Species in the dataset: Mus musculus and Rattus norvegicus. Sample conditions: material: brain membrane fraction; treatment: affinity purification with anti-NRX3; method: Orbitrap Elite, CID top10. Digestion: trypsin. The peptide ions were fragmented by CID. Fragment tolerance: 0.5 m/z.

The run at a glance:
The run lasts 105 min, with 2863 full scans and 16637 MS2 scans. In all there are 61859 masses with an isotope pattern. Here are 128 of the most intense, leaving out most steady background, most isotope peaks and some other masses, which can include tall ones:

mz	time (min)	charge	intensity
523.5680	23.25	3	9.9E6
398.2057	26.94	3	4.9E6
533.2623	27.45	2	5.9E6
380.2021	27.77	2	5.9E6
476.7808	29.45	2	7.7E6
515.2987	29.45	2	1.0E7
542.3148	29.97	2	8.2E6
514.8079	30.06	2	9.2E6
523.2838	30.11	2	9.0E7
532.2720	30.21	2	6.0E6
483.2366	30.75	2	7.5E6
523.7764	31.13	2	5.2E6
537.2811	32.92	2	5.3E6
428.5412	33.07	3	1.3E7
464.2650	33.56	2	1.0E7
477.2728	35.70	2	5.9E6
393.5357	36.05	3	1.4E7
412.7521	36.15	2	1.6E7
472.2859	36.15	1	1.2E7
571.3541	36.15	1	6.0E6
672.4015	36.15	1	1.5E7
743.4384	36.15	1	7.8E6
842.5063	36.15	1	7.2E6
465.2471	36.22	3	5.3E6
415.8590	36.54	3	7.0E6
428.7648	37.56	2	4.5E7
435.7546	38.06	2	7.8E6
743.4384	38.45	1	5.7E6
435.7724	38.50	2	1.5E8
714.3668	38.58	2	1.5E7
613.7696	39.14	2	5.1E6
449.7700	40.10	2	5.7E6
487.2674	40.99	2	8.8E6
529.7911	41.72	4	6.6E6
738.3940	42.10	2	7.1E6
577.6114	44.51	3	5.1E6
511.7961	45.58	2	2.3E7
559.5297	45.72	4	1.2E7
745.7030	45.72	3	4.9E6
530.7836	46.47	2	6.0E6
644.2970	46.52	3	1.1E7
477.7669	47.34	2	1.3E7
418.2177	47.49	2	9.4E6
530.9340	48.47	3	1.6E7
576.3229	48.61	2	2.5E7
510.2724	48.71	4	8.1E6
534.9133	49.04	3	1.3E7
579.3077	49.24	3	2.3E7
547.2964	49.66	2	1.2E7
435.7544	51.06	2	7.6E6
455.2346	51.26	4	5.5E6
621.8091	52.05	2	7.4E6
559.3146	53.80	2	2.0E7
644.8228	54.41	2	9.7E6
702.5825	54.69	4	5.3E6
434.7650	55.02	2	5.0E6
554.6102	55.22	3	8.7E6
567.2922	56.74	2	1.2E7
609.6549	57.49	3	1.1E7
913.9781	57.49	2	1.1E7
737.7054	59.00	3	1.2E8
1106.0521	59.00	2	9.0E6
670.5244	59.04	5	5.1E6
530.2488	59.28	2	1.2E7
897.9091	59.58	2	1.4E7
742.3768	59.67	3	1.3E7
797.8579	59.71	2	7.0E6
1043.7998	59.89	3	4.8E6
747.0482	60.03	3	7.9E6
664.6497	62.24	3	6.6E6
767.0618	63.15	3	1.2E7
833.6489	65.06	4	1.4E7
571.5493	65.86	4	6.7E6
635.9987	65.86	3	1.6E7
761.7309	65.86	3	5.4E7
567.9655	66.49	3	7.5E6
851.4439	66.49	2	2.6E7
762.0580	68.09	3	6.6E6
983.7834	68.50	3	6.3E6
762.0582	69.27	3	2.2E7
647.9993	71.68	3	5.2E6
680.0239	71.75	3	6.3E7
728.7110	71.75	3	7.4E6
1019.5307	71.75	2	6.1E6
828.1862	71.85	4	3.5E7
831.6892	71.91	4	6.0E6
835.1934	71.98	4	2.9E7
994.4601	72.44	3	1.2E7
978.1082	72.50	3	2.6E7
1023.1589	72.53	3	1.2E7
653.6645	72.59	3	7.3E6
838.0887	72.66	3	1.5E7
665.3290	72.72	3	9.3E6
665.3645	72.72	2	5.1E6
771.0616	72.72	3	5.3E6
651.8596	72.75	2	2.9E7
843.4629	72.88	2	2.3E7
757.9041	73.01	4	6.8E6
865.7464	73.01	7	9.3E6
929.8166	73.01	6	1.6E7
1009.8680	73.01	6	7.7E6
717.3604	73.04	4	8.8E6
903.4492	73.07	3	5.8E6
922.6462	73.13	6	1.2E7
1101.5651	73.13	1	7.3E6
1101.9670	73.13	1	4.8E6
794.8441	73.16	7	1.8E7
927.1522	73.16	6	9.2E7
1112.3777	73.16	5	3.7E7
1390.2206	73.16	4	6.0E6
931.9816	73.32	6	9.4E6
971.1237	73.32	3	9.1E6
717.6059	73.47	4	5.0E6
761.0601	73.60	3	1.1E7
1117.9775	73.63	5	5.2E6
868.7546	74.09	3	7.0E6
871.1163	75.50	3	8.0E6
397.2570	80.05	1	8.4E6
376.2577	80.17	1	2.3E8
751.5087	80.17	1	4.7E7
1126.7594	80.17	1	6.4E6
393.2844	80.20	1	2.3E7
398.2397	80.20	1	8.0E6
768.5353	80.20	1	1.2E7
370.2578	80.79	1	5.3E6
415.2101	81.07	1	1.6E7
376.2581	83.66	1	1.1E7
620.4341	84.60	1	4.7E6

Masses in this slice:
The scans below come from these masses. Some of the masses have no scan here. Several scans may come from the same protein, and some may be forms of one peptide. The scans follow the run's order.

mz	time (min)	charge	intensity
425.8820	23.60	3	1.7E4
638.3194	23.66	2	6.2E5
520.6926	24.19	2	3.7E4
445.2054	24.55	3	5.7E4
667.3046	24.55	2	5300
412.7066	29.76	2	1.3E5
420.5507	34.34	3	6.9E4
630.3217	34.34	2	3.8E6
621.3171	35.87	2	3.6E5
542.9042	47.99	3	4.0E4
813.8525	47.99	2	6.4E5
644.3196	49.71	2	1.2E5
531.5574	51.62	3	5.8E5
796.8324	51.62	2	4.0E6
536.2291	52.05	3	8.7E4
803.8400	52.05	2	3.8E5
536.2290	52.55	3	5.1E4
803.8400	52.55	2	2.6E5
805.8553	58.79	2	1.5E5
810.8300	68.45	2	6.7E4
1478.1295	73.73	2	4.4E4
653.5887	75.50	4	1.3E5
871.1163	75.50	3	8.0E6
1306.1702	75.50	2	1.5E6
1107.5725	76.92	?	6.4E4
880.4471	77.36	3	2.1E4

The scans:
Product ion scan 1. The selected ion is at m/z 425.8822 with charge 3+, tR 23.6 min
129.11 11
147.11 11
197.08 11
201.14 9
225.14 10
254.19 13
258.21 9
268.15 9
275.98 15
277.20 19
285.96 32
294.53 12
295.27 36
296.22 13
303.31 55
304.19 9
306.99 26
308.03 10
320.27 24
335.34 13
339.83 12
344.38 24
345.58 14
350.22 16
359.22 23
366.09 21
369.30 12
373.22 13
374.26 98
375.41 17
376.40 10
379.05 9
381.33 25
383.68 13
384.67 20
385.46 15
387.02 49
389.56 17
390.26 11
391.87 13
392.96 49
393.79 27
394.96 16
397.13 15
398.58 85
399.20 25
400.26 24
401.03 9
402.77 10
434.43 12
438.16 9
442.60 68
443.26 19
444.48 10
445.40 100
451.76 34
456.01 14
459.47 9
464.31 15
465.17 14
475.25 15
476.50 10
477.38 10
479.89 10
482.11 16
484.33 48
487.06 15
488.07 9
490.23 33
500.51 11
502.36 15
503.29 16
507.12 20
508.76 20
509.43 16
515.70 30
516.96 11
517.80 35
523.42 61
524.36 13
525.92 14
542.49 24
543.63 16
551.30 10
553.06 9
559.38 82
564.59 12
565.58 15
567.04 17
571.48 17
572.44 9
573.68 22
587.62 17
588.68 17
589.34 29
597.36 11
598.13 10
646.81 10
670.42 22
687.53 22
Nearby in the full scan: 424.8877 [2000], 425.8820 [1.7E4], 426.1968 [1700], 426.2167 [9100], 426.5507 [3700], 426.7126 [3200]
Best candidate: QLAEM[Oxidation]QNAAGVK
Chance of being right: 99%
Source protein: Neurexin-3 (Nrxn3, Q6P9K9)
Identified fragments:
147.11  y1 +K
303.31  y3 +GV
374.26  y4 +A
445.40  y5 +A
559.38  y6 +N
687.53  y7 +Q
344.38  y7++
517.80  y10++ +AEM[Oxidation]
589.34  b5
359.22  b6++ +Q
451.76  b8++ +NA
295.27  b3-H2O or b5++
375.41  y4 iso1

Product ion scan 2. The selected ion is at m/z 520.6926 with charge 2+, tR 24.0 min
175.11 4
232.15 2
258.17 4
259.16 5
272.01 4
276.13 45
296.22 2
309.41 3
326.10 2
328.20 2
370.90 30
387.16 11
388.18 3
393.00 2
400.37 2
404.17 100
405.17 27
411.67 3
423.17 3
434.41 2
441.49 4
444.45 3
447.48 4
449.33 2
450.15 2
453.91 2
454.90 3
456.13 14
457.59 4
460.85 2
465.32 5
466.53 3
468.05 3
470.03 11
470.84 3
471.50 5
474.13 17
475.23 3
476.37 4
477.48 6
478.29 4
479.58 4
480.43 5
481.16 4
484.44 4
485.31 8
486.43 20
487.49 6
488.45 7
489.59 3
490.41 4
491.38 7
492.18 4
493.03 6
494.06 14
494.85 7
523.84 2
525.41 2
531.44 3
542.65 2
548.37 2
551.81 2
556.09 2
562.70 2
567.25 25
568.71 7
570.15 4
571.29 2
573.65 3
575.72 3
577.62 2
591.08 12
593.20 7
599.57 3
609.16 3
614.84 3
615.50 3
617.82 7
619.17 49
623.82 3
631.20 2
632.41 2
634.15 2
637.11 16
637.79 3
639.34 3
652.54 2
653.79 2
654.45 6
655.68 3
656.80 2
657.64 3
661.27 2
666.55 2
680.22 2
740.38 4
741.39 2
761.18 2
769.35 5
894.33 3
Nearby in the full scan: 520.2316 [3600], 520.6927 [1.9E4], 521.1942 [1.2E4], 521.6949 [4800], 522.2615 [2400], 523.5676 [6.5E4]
Best candidate: [Gln->pyro-Glu]-QC[Carbamidomethyl]DSYPC[Carbamidomethyl]K
Chance of being right: 99%
Source protein: Neurexin-3 (Nrxn3, Q6P9K9)
Identified fragments:
404.17  y3 +PC[Carbamidomethyl]K
567.25  y4 +Y
769.35  y6 +DS
272.01  b2 +[Gln->pyro-Glu]-QC[Carbamidomethyl]
474.13  b4 +DS
637.11  b5 +Y
894.33  b7 +PC[Carbamidomethyl]
456.13  b4-H2O
619.17  b5-H2O
387.16  b3 or y3-NH3
405.17  y3 iso1
475.23  b4 iso1

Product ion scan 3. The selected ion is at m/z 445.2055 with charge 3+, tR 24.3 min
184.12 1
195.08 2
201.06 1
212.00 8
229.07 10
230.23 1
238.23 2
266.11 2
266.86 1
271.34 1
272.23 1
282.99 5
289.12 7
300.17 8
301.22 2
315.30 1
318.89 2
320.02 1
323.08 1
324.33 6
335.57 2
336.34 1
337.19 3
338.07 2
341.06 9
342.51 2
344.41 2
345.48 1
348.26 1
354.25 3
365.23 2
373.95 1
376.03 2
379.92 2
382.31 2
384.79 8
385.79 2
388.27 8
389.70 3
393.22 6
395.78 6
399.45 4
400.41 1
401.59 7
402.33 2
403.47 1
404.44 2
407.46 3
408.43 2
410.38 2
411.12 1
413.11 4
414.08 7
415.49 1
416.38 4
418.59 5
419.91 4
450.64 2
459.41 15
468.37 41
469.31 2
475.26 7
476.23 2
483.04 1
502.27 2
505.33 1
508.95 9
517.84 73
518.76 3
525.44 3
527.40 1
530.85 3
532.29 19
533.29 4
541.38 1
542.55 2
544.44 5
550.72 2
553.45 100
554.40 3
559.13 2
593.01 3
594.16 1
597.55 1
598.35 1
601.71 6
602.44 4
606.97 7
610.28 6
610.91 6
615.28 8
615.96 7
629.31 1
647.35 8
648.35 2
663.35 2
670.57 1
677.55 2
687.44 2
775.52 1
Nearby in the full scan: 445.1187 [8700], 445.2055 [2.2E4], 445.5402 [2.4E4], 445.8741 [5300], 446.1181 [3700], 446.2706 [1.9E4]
Best candidate: NNAVC[Carbamidomethyl]KDGWNR
Chance of being right: 99%
Source protein: Neurexin-3 (Nrxn3, Q6P9K9)
Identified fragments:
289.12  y2 +NR
475.26  y3 +W
532.29  y4 +G
647.35  y5 +D
388.27  y6++ +K
468.37  y7++ +C[Carbamidomethyl]
517.84  y8++ +V
553.45  y9++ +A
610.28  y10++ +N
229.07  b2 +NN
300.17  b3 +A
459.41  y7-H2O++
508.95  y8-H2O++
476.23  y3 iso1
533.29  y4 iso1
648.35  y5 iso1

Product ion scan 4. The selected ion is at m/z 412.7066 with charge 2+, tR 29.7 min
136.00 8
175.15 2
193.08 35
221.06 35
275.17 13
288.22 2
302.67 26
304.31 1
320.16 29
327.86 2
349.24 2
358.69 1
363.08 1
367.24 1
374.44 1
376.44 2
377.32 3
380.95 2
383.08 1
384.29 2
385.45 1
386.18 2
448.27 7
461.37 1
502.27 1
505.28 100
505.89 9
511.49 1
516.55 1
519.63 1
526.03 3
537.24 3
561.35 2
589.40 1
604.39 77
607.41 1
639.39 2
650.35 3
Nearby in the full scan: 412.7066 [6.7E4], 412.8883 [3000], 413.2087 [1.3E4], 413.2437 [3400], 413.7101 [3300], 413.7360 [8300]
Best candidate: GYVGC[Carbamidomethyl]IR
Chance of being right: 99%
Source protein: Neurexin-3 (Nrxn3, Q6P9K9) (or a close relative)
Identified fragments:
288.22  y2 +IR
448.27  y3 +C[Carbamidomethyl]
505.28  y4 +G
604.39  y5 +V
302.67  y5++
384.29  y6++ +Y
221.06  b2 +GY
320.16  b3 +V
377.32  b4 +G
537.24  b5 +C[Carbamidomethyl]
650.35  b6 +I
193.08  a2
136.00  imm. Y

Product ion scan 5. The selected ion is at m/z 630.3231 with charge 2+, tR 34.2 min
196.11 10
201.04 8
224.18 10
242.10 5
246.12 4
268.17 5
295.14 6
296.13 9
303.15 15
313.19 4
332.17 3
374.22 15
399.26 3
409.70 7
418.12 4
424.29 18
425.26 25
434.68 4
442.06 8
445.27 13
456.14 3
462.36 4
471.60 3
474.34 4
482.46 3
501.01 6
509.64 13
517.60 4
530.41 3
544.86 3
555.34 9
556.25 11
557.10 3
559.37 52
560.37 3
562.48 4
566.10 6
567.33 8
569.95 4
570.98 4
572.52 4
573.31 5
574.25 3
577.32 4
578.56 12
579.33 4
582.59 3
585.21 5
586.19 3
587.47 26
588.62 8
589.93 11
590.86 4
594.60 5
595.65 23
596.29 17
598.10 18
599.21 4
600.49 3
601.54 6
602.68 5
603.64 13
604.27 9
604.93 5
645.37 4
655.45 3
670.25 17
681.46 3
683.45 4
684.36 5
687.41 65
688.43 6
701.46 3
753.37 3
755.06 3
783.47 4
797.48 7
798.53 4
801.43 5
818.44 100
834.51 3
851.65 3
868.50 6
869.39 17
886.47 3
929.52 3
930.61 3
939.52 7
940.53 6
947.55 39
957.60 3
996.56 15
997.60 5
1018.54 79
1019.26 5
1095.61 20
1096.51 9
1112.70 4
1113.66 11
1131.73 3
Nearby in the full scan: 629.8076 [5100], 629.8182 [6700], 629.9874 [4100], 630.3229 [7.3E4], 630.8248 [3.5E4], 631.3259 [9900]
Against scan 1, this peptide measures about 15.99 Da lighter. Recurring here: that scan's y3, y4, y5, y6 and y7. Shifted by that mass: that scan's b5 to 573.31.
Best candidate: QLAEMQNAAGVK
Chance of being right: 99%
Source protein: Neurexin-3 (Nrxn3, Q6P9K9)
Identified fragments:
246.12  y2 +VK
303.15  y3 +G
374.22  y4 +A
445.27  y5 +A
559.37  y6 +N
687.41  y7 +Q
818.44  y8 +M
947.55  y9 +E
1018.54  y10 +A
242.10  b2 +QL
313.19  b3 +A
573.31  b5 +EM
701.46  b6 +Q
886.47  b8 +NA
957.60  b9 +A
1113.66  b11 +GV
801.43  y8-NH3
224.18  b2-H2O
295.14  b3-H2O
296.13  b3-NH3
424.29  b4-H2O
425.26  b4-NH3
555.34  b5-H2O
556.25  b5-NH3
684.36  b6-NH3
797.48  b7-H2O
868.50  b8-H2O
869.39  b8-NH3
939.52  b9-H2O
996.56  b10-H2O
1095.61  b11-H2O
557.10  b5-NH3 iso1
560.37  y6 iso1
688.43  y7 iso1
798.53  b7-H2O iso1
997.60  b10-H2O iso1

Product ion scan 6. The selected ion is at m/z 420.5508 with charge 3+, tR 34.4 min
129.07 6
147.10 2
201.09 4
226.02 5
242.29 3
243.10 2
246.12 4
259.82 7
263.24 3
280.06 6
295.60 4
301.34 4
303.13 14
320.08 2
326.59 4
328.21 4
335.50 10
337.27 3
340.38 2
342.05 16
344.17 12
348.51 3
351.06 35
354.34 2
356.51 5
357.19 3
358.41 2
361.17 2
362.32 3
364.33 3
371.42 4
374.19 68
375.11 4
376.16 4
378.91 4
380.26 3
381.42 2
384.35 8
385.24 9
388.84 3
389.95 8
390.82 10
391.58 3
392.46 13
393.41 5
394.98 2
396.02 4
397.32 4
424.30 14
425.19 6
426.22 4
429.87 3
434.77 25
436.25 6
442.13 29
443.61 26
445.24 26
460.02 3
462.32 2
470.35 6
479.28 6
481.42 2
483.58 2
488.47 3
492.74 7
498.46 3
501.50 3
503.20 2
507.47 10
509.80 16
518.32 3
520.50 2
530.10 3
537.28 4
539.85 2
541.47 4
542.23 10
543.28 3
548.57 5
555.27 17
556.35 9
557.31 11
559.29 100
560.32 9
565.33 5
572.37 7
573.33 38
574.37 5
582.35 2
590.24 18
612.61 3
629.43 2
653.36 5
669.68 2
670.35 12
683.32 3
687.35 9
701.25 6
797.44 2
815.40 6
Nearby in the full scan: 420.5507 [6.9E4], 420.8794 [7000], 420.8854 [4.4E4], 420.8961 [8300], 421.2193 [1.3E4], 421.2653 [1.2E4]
The same neutral mass as scan 5, in a different charge state and at about the same time. Shared peaks include scan 5's b5, b6, y2, y3, y4, y5, y6 and y7.
Best candidate: QLAEMQNAAGVK
Chance of being right: 99%
Source protein: Neurexin-3 (Nrxn3, Q6P9K9)
Identified fragments:
147.10  y1 +K
246.12  y2 +V
303.13  y3 +G
374.19  y4 +A
445.24  y5 +A
559.29  y6 +N
687.35  y7 +Q
344.17  y7++
509.80  y10++ +AEM
442.13  b4
573.33  b5 +M
701.25  b6 +Q
351.06  b6++
815.40  b7 +N
443.61  b8++ +A
542.23  y6-NH3
670.35  y7-NH3
555.27  b5-H2O
434.77  b8-H2O++
557.31  b11++ or y11-H2O++
375.11  y4 iso1
543.28  y6-NH3 iso1
560.32  y6 iso1
574.37  b5 iso1

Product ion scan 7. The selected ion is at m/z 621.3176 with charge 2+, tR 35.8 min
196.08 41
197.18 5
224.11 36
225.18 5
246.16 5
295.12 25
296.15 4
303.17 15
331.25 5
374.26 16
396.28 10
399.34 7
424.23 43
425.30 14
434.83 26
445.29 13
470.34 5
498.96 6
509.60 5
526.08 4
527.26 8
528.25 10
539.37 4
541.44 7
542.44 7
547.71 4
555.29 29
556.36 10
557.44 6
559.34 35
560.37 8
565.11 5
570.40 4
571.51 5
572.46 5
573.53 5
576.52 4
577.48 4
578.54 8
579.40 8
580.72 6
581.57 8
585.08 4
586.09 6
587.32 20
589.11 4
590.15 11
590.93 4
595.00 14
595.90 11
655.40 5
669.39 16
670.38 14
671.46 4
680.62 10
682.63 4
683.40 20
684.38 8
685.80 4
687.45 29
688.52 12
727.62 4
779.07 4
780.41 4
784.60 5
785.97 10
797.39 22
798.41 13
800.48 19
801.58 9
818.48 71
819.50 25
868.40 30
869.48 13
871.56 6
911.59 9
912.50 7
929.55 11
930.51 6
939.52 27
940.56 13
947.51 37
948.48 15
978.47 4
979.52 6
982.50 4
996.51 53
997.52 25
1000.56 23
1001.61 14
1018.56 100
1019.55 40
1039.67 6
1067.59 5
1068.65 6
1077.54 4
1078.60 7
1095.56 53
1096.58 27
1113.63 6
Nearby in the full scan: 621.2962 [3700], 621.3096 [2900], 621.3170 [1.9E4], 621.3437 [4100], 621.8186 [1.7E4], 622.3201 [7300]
Best candidate: none found

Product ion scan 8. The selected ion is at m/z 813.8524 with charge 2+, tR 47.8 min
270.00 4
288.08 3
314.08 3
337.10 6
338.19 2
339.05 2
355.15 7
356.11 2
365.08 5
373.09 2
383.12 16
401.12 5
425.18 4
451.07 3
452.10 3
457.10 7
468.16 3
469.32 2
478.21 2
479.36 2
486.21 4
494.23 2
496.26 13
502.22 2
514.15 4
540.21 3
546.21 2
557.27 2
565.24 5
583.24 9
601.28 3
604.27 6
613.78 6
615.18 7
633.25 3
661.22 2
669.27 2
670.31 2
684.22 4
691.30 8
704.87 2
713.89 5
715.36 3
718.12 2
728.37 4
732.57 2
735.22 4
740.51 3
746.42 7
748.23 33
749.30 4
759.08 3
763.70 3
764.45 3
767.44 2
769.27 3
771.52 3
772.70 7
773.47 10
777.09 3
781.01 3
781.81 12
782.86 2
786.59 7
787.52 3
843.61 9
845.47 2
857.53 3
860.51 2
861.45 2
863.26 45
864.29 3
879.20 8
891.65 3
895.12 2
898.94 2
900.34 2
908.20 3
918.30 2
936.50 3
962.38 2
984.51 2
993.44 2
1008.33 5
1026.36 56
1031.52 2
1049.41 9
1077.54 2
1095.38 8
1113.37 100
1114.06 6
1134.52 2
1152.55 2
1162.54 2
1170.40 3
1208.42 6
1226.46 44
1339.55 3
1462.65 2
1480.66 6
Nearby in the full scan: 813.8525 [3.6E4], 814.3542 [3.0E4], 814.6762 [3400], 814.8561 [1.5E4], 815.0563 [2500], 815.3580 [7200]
Best candidate: EASILSYDGSM[Oxidation]YM[Oxidation]K
Chance of being right: 99%
Source protein: Neurexin-3 (Nrxn3, Q6P9K9)
Identified fragments:
457.10  y3 +YM[Oxidation]K
604.27  y4 +M[Oxidation]
691.30  y5 +S
748.23  y6 +G
863.26  y7 +D
1026.36  y8 +Y
1113.37  y9 +S
1226.46  y10 +L
613.78  y10++
1339.55  y11 +I
288.08  b3 +EAS
401.12  b4 +I
514.15  b5 +L
601.28  b6 +S
764.45  b7 +Y
936.50  b9 +DG
1170.40  b11 +SM[Oxidation]
1008.33  y8-H2O
1095.38  y9-H2O
1208.42  y10-H2O
270.00  b3-H2O
383.12  b4-H2O
496.26  b5-H2O
583.24  b6-H2O
746.42  b7-H2O
918.30  b9-H2O
373.09  a4
486.21  a5
864.29  y7 iso1

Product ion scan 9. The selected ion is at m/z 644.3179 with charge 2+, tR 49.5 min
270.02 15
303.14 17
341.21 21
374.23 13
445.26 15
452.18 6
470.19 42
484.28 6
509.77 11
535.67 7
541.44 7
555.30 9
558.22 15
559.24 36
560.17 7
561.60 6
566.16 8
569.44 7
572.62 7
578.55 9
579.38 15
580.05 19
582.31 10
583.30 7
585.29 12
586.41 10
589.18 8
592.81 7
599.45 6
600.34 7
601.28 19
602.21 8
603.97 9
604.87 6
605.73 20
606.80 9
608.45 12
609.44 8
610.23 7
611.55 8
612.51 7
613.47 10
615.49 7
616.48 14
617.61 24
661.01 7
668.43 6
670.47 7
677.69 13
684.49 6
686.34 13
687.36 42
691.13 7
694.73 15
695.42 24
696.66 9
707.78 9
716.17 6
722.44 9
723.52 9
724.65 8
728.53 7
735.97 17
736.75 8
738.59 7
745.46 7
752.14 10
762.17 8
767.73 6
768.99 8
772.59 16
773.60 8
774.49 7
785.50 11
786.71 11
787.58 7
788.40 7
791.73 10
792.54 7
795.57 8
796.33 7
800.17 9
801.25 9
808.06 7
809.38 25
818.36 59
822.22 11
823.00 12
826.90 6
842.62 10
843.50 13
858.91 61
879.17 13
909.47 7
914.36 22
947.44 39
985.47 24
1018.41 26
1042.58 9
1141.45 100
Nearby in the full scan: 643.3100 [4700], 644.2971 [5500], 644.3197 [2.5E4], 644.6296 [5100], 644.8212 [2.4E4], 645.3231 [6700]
Compared with scan 5, this peptide measures about 27.99 Da heavier. Recurring here: scan 5's y3, y4, y5, y6, y7, y8, y9 and y10. Shifted by that mass: that scan's b2 to 270.02, b3 to 341.21, b5 to 601.28, b8 to 914.36, b9 to 985.47.
Best candidate: [Formyl]-QLAEMQNAAGVK
Chance of being right: 90%
Source protein: Neurexin-3 (Nrxn3, Q6P9K9)
Identified fragments:
303.14  y3 +GVK
374.23  y4 +A
445.26  y5 +A
559.24  y6 +N
687.36  y7 +Q
818.36  y8 +M
947.44  y9 +E
1018.41  y10 +A
509.77  y10++
270.02  b2 +[Formyl]-QL
341.21  b3 +A
470.19  b4 +E
601.28  b5 +M
914.36  b8 +QNA
985.47  b9 +A
1141.45  b11 +GV
452.18  b4-H2O
560.17  y6 iso1
602.21  b5 iso1

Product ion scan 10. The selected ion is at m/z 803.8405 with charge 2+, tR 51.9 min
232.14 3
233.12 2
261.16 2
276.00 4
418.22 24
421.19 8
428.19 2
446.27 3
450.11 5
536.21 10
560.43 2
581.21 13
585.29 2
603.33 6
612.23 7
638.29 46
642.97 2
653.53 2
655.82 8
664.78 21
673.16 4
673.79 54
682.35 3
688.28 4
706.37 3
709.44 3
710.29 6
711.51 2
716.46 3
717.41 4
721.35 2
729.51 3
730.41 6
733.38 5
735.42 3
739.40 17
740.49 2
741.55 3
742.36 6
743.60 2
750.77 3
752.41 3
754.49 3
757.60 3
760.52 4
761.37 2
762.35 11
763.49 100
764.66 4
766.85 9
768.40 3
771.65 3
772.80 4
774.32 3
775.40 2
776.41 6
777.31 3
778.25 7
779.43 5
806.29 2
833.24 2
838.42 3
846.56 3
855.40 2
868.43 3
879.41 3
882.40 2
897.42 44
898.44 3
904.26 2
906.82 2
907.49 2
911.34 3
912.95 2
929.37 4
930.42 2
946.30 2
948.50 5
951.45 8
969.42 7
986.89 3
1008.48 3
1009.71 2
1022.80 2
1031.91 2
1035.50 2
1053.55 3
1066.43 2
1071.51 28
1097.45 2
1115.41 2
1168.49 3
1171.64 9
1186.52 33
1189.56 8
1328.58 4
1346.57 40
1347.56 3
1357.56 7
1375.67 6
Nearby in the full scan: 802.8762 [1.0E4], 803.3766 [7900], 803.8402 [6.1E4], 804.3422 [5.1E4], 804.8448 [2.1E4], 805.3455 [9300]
Best candidate: FIC[Carbamidomethyl]DC[Propionamide]TGTGYWGR
Chance of being right: 90%
Source protein: Neurexin-3 (Nrxn3, Q6P9K9)
Identified fragments:
232.14  y2 +GR
418.22  y3 +W
581.21  y4 +Y
638.29  y5 +G
739.40  y6 +T
897.42  y8 +TG
1071.51  y9 +C[Propionamide]
1186.52  y10 +D
1346.57  y11 +C[Carbamidomethyl]
673.79  y11++
261.16  b2 +FI
421.19  b3 +C[Carbamidomethyl]
536.21  b4 +D
710.29  b5 +C[Propionamide]
868.43  b7 +TG
969.42  b8 +T
1189.56  b10 +GY
1375.67  b11 +W
879.41  y8-H2O
1053.55  y9-H2O
1168.49  y10-H2O
1328.58  y11-H2O
664.78  y11-H2O++
951.45  b8-H2O
1008.48  b9-H2O
1357.56  b11-H2O
682.35  a5
740.49  y6 iso1
898.44  y8 iso1

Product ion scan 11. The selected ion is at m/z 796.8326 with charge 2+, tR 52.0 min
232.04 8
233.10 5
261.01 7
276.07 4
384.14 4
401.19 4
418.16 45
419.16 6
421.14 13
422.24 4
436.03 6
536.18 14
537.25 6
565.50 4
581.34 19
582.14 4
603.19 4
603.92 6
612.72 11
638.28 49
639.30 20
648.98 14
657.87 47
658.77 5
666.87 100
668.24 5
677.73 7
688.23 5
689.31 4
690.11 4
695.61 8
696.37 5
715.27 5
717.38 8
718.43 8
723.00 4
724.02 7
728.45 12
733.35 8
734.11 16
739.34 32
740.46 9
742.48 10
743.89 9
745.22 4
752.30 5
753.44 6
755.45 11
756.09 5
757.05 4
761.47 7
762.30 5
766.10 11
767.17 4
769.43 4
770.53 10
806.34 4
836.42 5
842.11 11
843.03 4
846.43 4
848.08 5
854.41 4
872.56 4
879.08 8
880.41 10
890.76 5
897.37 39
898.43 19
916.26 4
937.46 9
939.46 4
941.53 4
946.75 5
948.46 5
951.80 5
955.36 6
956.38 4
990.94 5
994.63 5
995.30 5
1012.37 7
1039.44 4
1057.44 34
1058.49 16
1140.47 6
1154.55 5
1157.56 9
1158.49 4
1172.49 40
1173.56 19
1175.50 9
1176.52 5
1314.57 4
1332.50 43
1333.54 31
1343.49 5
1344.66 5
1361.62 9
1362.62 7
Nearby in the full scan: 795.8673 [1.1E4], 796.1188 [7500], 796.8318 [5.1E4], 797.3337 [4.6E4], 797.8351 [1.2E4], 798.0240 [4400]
Against scan 10, this peptide measures about 14.02 Da lighter. Shared peaks include that scan's b3, b4, y2, y3, y4, y5, y6 and y8. Shifted by that mass: that scan's b7 to 854.41, b8 to 955.36, b10 to 1175.50, b11 to 1361.62, y9 to 1057.44.
Best candidate: FIC[Carbamidomethyl]DC[Carbamidomethyl]TGTGYWGR
Chance of being right: 99%
Source protein: Neurexin-3 (Nrxn3, Q6P9K9)
Identified fragments:
232.04  y2 +GR
418.16  y3 +W
581.34  y4 +Y
638.28  y5 +G
739.34  y6 +T
897.37  y8 +TG
1057.44  y9 +C[Carbamidomethyl]
1172.49  y10 +D
1332.50  y11 +C[Carbamidomethyl]
666.87  y11++
421.14  b3 +FIC[Carbamidomethyl]
536.18  b4 +D
854.41  b7 +C[Carbamidomethyl]TG
955.36  b8 +T
1012.37  b9 +G
1175.50  b10 +Y
1361.62  b11 +W
401.19  y3-NH3
880.41  y8-NH3
1039.44  y9-H2O
1314.57  y11-H2O
657.87  y11-H2O++
937.46  b8-H2O
1157.56  b10-H2O
1343.49  b11-H2O
668.24  a5
419.16  y3 iso1
422.24  b3 iso1
537.25  b4 iso1
582.14  y4 iso1
639.30  y5 iso1
740.46  y6 iso1
898.43  y8 iso1
956.38  b8 iso1
1058.49  y9 iso1
1158.49  b10-H2O iso1
1173.56  y10 iso1
1176.52  b10 iso1
1333.54  y11 iso1
1344.66  b11-H2O iso1
1362.62  b11 iso1

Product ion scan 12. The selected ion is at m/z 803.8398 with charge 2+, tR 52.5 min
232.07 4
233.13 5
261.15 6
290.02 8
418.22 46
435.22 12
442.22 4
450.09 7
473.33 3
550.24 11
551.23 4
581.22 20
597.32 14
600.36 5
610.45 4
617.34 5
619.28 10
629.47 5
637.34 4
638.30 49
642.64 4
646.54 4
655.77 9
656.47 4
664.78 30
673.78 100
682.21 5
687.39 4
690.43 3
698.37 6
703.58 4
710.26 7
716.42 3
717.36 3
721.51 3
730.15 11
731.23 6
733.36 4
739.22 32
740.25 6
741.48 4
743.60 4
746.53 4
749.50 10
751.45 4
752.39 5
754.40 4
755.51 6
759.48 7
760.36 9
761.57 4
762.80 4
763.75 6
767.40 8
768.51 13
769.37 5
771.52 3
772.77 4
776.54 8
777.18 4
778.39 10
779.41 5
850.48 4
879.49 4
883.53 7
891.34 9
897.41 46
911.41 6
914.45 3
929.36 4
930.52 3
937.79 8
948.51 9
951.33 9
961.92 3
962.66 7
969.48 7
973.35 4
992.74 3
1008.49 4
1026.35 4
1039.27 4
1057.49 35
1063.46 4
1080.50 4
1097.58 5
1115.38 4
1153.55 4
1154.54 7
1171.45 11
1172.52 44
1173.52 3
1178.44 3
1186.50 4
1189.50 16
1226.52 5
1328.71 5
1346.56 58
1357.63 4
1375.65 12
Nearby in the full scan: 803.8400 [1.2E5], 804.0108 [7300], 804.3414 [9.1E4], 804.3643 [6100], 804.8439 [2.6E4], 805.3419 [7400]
Same precursor as scan 10. A modification may sit on another residue here, which would move the fragments between the two sites. Recurring here: that scan's y2, y3, y4, y5, y6, y8, y11 and y11++.
Best candidate: FIC[Propionamide]DC[Carbamidomethyl]TGTGYWGR
Chance of being right: 90%
Source protein: Neurexin-3 (Nrxn3, Q6P9K9)
Identified fragments:
232.07  y2 +GR
418.22  y3 +W
581.22  y4 +Y
638.30  y5 +G
739.22  y6 +T
897.41  y8 +TG
1057.49  y9 +C[Carbamidomethyl]
1172.52  y10 +D
1346.56  y11 +C[Propionamide]
673.78  y11++
261.15  b2 +FI
435.22  b3 +C[Propionamide]
550.24  b4 +D
710.26  b5 +C[Carbamidomethyl]
969.48  b8 +TGT
1026.35  b9 +G
1189.50  b10 +Y
1375.65  b11 +W
778.39  y7-H2O
879.49  y8-H2O
1154.54  y10-H2O
664.78  y11-H2O++
951.33  b8-H2O
1008.49  b9-H2O
1171.45  b10-H2O
1357.63  b11-H2O
233.13  a2
682.21  a5
551.23  b4 iso1
740.25  y6 iso1
1173.52  y10 iso1

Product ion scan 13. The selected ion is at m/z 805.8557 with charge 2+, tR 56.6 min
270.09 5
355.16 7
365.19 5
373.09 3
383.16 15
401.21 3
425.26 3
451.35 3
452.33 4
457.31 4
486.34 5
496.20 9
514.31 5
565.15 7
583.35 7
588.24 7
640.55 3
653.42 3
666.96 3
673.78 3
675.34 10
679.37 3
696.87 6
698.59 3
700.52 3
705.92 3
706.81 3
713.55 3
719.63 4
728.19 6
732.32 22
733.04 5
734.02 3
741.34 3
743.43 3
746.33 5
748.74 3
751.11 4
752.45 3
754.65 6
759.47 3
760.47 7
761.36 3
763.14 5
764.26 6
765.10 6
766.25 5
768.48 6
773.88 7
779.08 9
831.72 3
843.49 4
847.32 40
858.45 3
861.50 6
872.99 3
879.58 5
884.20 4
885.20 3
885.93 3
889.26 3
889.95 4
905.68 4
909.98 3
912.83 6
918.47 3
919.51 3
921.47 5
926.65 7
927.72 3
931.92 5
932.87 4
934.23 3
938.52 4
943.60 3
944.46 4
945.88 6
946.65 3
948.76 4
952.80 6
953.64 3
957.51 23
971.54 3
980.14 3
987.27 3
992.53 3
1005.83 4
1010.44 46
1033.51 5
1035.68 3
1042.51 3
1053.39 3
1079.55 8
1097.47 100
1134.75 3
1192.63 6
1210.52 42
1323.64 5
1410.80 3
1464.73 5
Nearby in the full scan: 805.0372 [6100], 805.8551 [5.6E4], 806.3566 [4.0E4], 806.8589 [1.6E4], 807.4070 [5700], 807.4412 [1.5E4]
Against scan 8, this peptide measures about 15.99 Da lighter. Recurring here: that scan's b4, b5 and y3. Moved by the same mass: that scan's y4 to 588.24, y5 to 675.34, y6 to 732.32, y7 to 847.32, y8 to 1010.44.
Best candidate: EASILSYDGSMYM[Oxidation]K
Chance of being right: 60%
Other candidates: EASILSYDGSM[Oxidation]YMK, probability 35%
Source protein: Neurexin-3 (Nrxn3, Q6P9K9)
Identified fragments (first sequence):
457.31  y3 +YM[Oxidation]K
588.24  y4 +M
675.34  y5 +S
732.32  y6 +G
847.32  y7 +D
1010.44  y8 +Y
1097.47  y9 +S
1210.52  y10 +L
1323.64  y11 +I
401.21  b4
514.31  b5 +L
1079.55  y9-H2O
270.09  b3-H2O
383.16  b4-H2O
496.20  b5-H2O
583.35  b6-H2O
746.33  b7-H2O
861.50  b8-H2O
918.47  b9-H2O
486.34  a5

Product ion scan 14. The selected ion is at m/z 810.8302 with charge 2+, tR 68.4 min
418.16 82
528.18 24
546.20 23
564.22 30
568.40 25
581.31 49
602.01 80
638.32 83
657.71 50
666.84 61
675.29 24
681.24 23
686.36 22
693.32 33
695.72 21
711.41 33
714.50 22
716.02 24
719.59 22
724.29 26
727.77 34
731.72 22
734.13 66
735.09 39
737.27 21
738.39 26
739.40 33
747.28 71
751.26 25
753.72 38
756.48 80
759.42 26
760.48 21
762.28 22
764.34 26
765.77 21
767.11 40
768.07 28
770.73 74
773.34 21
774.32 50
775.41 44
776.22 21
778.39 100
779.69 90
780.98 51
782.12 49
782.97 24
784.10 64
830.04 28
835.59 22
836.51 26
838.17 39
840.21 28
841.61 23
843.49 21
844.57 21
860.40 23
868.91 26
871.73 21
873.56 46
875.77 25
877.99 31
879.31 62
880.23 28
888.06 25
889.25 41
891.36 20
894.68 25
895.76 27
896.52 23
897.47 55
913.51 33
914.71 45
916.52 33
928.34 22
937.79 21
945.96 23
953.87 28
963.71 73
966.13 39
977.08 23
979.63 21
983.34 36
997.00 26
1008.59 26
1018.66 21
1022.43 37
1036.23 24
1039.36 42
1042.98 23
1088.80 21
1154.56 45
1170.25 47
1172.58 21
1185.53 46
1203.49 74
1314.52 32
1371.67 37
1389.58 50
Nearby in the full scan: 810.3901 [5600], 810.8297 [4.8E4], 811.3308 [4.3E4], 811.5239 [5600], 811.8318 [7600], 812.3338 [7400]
Against scan 11, the neutral mass is about 28.00 Da heavier. Recurring here: scan 11's y3, y4, y5, y6, y8, y10 and y11++. Moved by the same mass: that scan's b4 to 564.22, b8 to 983.34, b10 to 1203.49, b11 to 1389.58.
Best candidate: [Formyl]-FIC[Carbamidomethyl]DC[Carbamidomethyl]TGTGYWGR
Chance of being right: 85%
Other candidates: another sequence or form, probability 15%
Source protein: Neurexin-3 (Nrxn3, Q6P9K9)
Identified fragments:
418.16  y3 +WGR
581.31  y4 +Y
638.32  y5 +G
739.40  y6 +T
897.47  y8 +TG
1172.58  y10 +DC[Carbamidomethyl]
666.84  y11++ +C[Carbamidomethyl]
564.22  b4
724.29  b5 +C[Carbamidomethyl]
983.34  b8 +TGT
1203.49  b10 +GY
1389.58  b11 +W
546.20  b4-H2O
1022.43  b9-H2O

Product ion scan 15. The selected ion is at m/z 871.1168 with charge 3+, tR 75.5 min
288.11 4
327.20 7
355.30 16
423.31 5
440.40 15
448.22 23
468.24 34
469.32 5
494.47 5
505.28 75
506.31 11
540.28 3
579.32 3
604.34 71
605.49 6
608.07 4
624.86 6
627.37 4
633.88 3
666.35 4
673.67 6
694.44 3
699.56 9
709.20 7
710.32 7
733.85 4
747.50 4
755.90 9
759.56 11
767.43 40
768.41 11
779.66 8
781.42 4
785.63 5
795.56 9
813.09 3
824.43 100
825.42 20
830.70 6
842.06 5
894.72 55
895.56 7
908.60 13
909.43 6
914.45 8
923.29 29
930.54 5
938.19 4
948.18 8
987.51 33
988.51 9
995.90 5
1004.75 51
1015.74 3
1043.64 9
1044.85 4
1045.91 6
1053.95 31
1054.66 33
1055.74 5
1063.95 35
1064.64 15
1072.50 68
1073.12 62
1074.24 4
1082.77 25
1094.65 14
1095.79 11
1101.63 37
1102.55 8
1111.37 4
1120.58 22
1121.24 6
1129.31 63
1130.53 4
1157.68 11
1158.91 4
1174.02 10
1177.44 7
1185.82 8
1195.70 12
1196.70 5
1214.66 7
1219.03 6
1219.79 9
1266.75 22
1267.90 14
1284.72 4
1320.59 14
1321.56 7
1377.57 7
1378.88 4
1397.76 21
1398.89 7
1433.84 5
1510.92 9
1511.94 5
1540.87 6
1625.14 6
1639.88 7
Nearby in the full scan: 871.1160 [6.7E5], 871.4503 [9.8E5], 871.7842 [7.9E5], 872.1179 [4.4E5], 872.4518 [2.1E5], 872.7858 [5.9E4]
Relative to scan 4, the neutral mass is about 1786.93 Da heavier. Shared peaks include scan 4's y3, y4 and y5.
Best candidate: AGLILPTELWTAMLNYGYVGC[Carbamidomethyl]IR
Chance of being right: 99%
Source protein: Neurexin-3 (Nrxn3, Q6P9K9)
Identified fragments:
448.22  y3 +C[Carbamidomethyl]IR
505.28  y4 +G
604.34  y5 +V
767.43  y6 +Y
824.43  y7 +G
987.51  y8 +Y
1101.63  y9 +N
1214.66  y10 +L
759.56  y13++ +TAM
1072.50  y18++
1129.31  y19++ +L
1185.82  y20++ +I
355.30  b4
468.24  b5 +L
666.35  b7 +PT
795.56  b8 +E
908.60  b9 +L
1094.65  b10 +W
1195.70  b11 +T
1266.75  b12 +A
633.88  b12++
1397.76  b13 +M
699.56  b13++
1510.92  b14 +L
755.90  b14++
813.09  b15++ +N
894.72  b16++ +Y
923.29  b17++ +G
1004.75  b18++ +Y
1053.95  b19++ +V
1082.77  b20++ +G
624.86  b12-H2O++
440.40  a5
469.32  b5 iso1
506.31  y4 iso1
605.49  y5 iso1
768.41  y6 iso1
825.42  y7 iso1
909.43  b9 iso1
988.51  y8 iso1
1095.79  b10 iso1
1102.55  y9 iso1
1267.90  b12 iso1
1398.89  b13 iso1
1511.94  b14 iso1

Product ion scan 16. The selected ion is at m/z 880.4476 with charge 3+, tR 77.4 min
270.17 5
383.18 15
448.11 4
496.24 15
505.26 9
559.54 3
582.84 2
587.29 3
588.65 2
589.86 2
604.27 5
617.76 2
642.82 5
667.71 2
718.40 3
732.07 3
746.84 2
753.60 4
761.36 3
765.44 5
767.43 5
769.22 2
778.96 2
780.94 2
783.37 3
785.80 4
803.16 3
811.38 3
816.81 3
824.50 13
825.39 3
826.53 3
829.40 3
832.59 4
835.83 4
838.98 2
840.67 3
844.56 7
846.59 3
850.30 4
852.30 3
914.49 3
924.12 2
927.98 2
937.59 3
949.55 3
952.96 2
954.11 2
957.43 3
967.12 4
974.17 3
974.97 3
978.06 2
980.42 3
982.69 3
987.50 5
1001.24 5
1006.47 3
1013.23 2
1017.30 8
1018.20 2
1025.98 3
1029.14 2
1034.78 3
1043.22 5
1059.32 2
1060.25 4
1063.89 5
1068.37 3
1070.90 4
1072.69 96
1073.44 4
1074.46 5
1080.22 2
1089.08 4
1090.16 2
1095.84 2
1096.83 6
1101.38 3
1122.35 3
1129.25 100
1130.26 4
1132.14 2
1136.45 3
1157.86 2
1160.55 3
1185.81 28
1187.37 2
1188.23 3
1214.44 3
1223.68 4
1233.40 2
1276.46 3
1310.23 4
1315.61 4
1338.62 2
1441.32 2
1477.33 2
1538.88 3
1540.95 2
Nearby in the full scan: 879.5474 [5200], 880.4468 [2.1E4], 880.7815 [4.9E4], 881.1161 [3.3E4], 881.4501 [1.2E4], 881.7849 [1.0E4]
Against scan 15, this peptide measures about 27.99 Da heavier. The peaks in common include that scan's y4, y5, y6, y7, y8, y18++, y19++ and y20++. Shifted by that mass: scan 15's b4 to 383.18, b5 to 496.24, b11 to 1223.68, b14 to 1538.88.
Best candidate: [Formyl]-AGLILPTELWTAMLNYGYVGC[Carbamidomethyl]IR
Chance of being right: 90%
Source protein: Neurexin-3 (Nrxn3, Q6P9K9)
Identified fragments:
505.26  y4
604.27  y5 +V
767.43  y6 +Y
824.50  y7 +G
987.50  y8 +Y
1072.69  y18++
1129.25  y19++ +L
1185.81  y20++ +I
383.18  b4
496.24  b5 +L
1223.68  b11
1538.88  b14 +AML
587.29  y5-NH3
825.39  y7 iso1

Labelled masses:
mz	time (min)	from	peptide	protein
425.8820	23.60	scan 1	QLAEM[Oxidation]QNAAGVK	Nrxn3
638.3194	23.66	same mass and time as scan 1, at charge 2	QLAEM[Oxidation]QNAAGVK	Nrxn3
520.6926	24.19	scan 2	[Gln->pyro-Glu]-QC[Carbamidomethyl]DSYPC[Carbamidomethyl]K	Nrxn3
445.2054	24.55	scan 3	NNAVC[Carbamidomethyl]KDGWNR	Nrxn3
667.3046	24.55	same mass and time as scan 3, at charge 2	NNAVC[Carbamidomethyl]KDGWNR	Nrxn3
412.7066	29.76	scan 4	GYVGC[Carbamidomethyl]IR	Nrxn3 (or a close relative)
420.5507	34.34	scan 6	QLAEMQNAAGVK	Nrxn3
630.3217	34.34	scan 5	QLAEMQNAAGVK	Nrxn3
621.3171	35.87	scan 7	unknown	-
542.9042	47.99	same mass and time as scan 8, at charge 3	EASILSYDGSM[Oxidation]YM[Oxidation]K	Nrxn3
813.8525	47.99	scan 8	EASILSYDGSM[Oxidation]YM[Oxidation]K	Nrxn3
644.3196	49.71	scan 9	[Formyl]-QLAEMQNAAGVK	Nrxn3
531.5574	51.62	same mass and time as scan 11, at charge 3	FIC[Carbamidomethyl]DC[Carbamidomethyl]TGTGYWGR	Nrxn3
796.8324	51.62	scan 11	FIC[Carbamidomethyl]DC[Carbamidomethyl]TGTGYWGR	Nrxn3
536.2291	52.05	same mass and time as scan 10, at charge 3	FIC[Carbamidomethyl]DC[Propionamide]TGTGYWGR	Nrxn3
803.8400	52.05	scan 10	FIC[Carbamidomethyl]DC[Propionamide]TGTGYWGR	Nrxn3
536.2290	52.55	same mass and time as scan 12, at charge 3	FIC[Propionamide]DC[Carbamidomethyl]TGTGYWGR	Nrxn3
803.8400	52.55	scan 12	FIC[Propionamide]DC[Carbamidomethyl]TGTGYWGR	Nrxn3
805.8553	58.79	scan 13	EASILSYDGSMYM[Oxidation]K (site uncertain)	Nrxn3
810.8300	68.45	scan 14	[Formyl]-FIC[Carbamidomethyl]DC[Carbamidomethyl]TGTGYWGR	Nrxn3
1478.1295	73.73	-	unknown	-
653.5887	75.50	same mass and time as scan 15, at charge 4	AGLILPTELWTAMLNYGYVGC[Carbamidomethyl]IR	Nrxn3
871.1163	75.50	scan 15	AGLILPTELWTAMLNYGYVGC[Carbamidomethyl]IR	Nrxn3
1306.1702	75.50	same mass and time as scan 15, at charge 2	AGLILPTELWTAMLNYGYVGC[Carbamidomethyl]IR	Nrxn3
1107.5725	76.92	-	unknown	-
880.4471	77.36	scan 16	[Formyl]-AGLILPTELWTAMLNYGYVGC[Carbamidomethyl]IR	Nrxn3

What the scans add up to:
- Scans 1, 2, 3, 4, 5, 6, 8, 9, 10, 11, 12, 13, 14, 15 and 16: 7 peptides of Neurexin-3 (Nrxn3, Q6P9K9). These scans cover residues 590-612, 625-636, 646-677 and 682-695 of its 1571 residues. 1 of the peptides could also come from a close relative.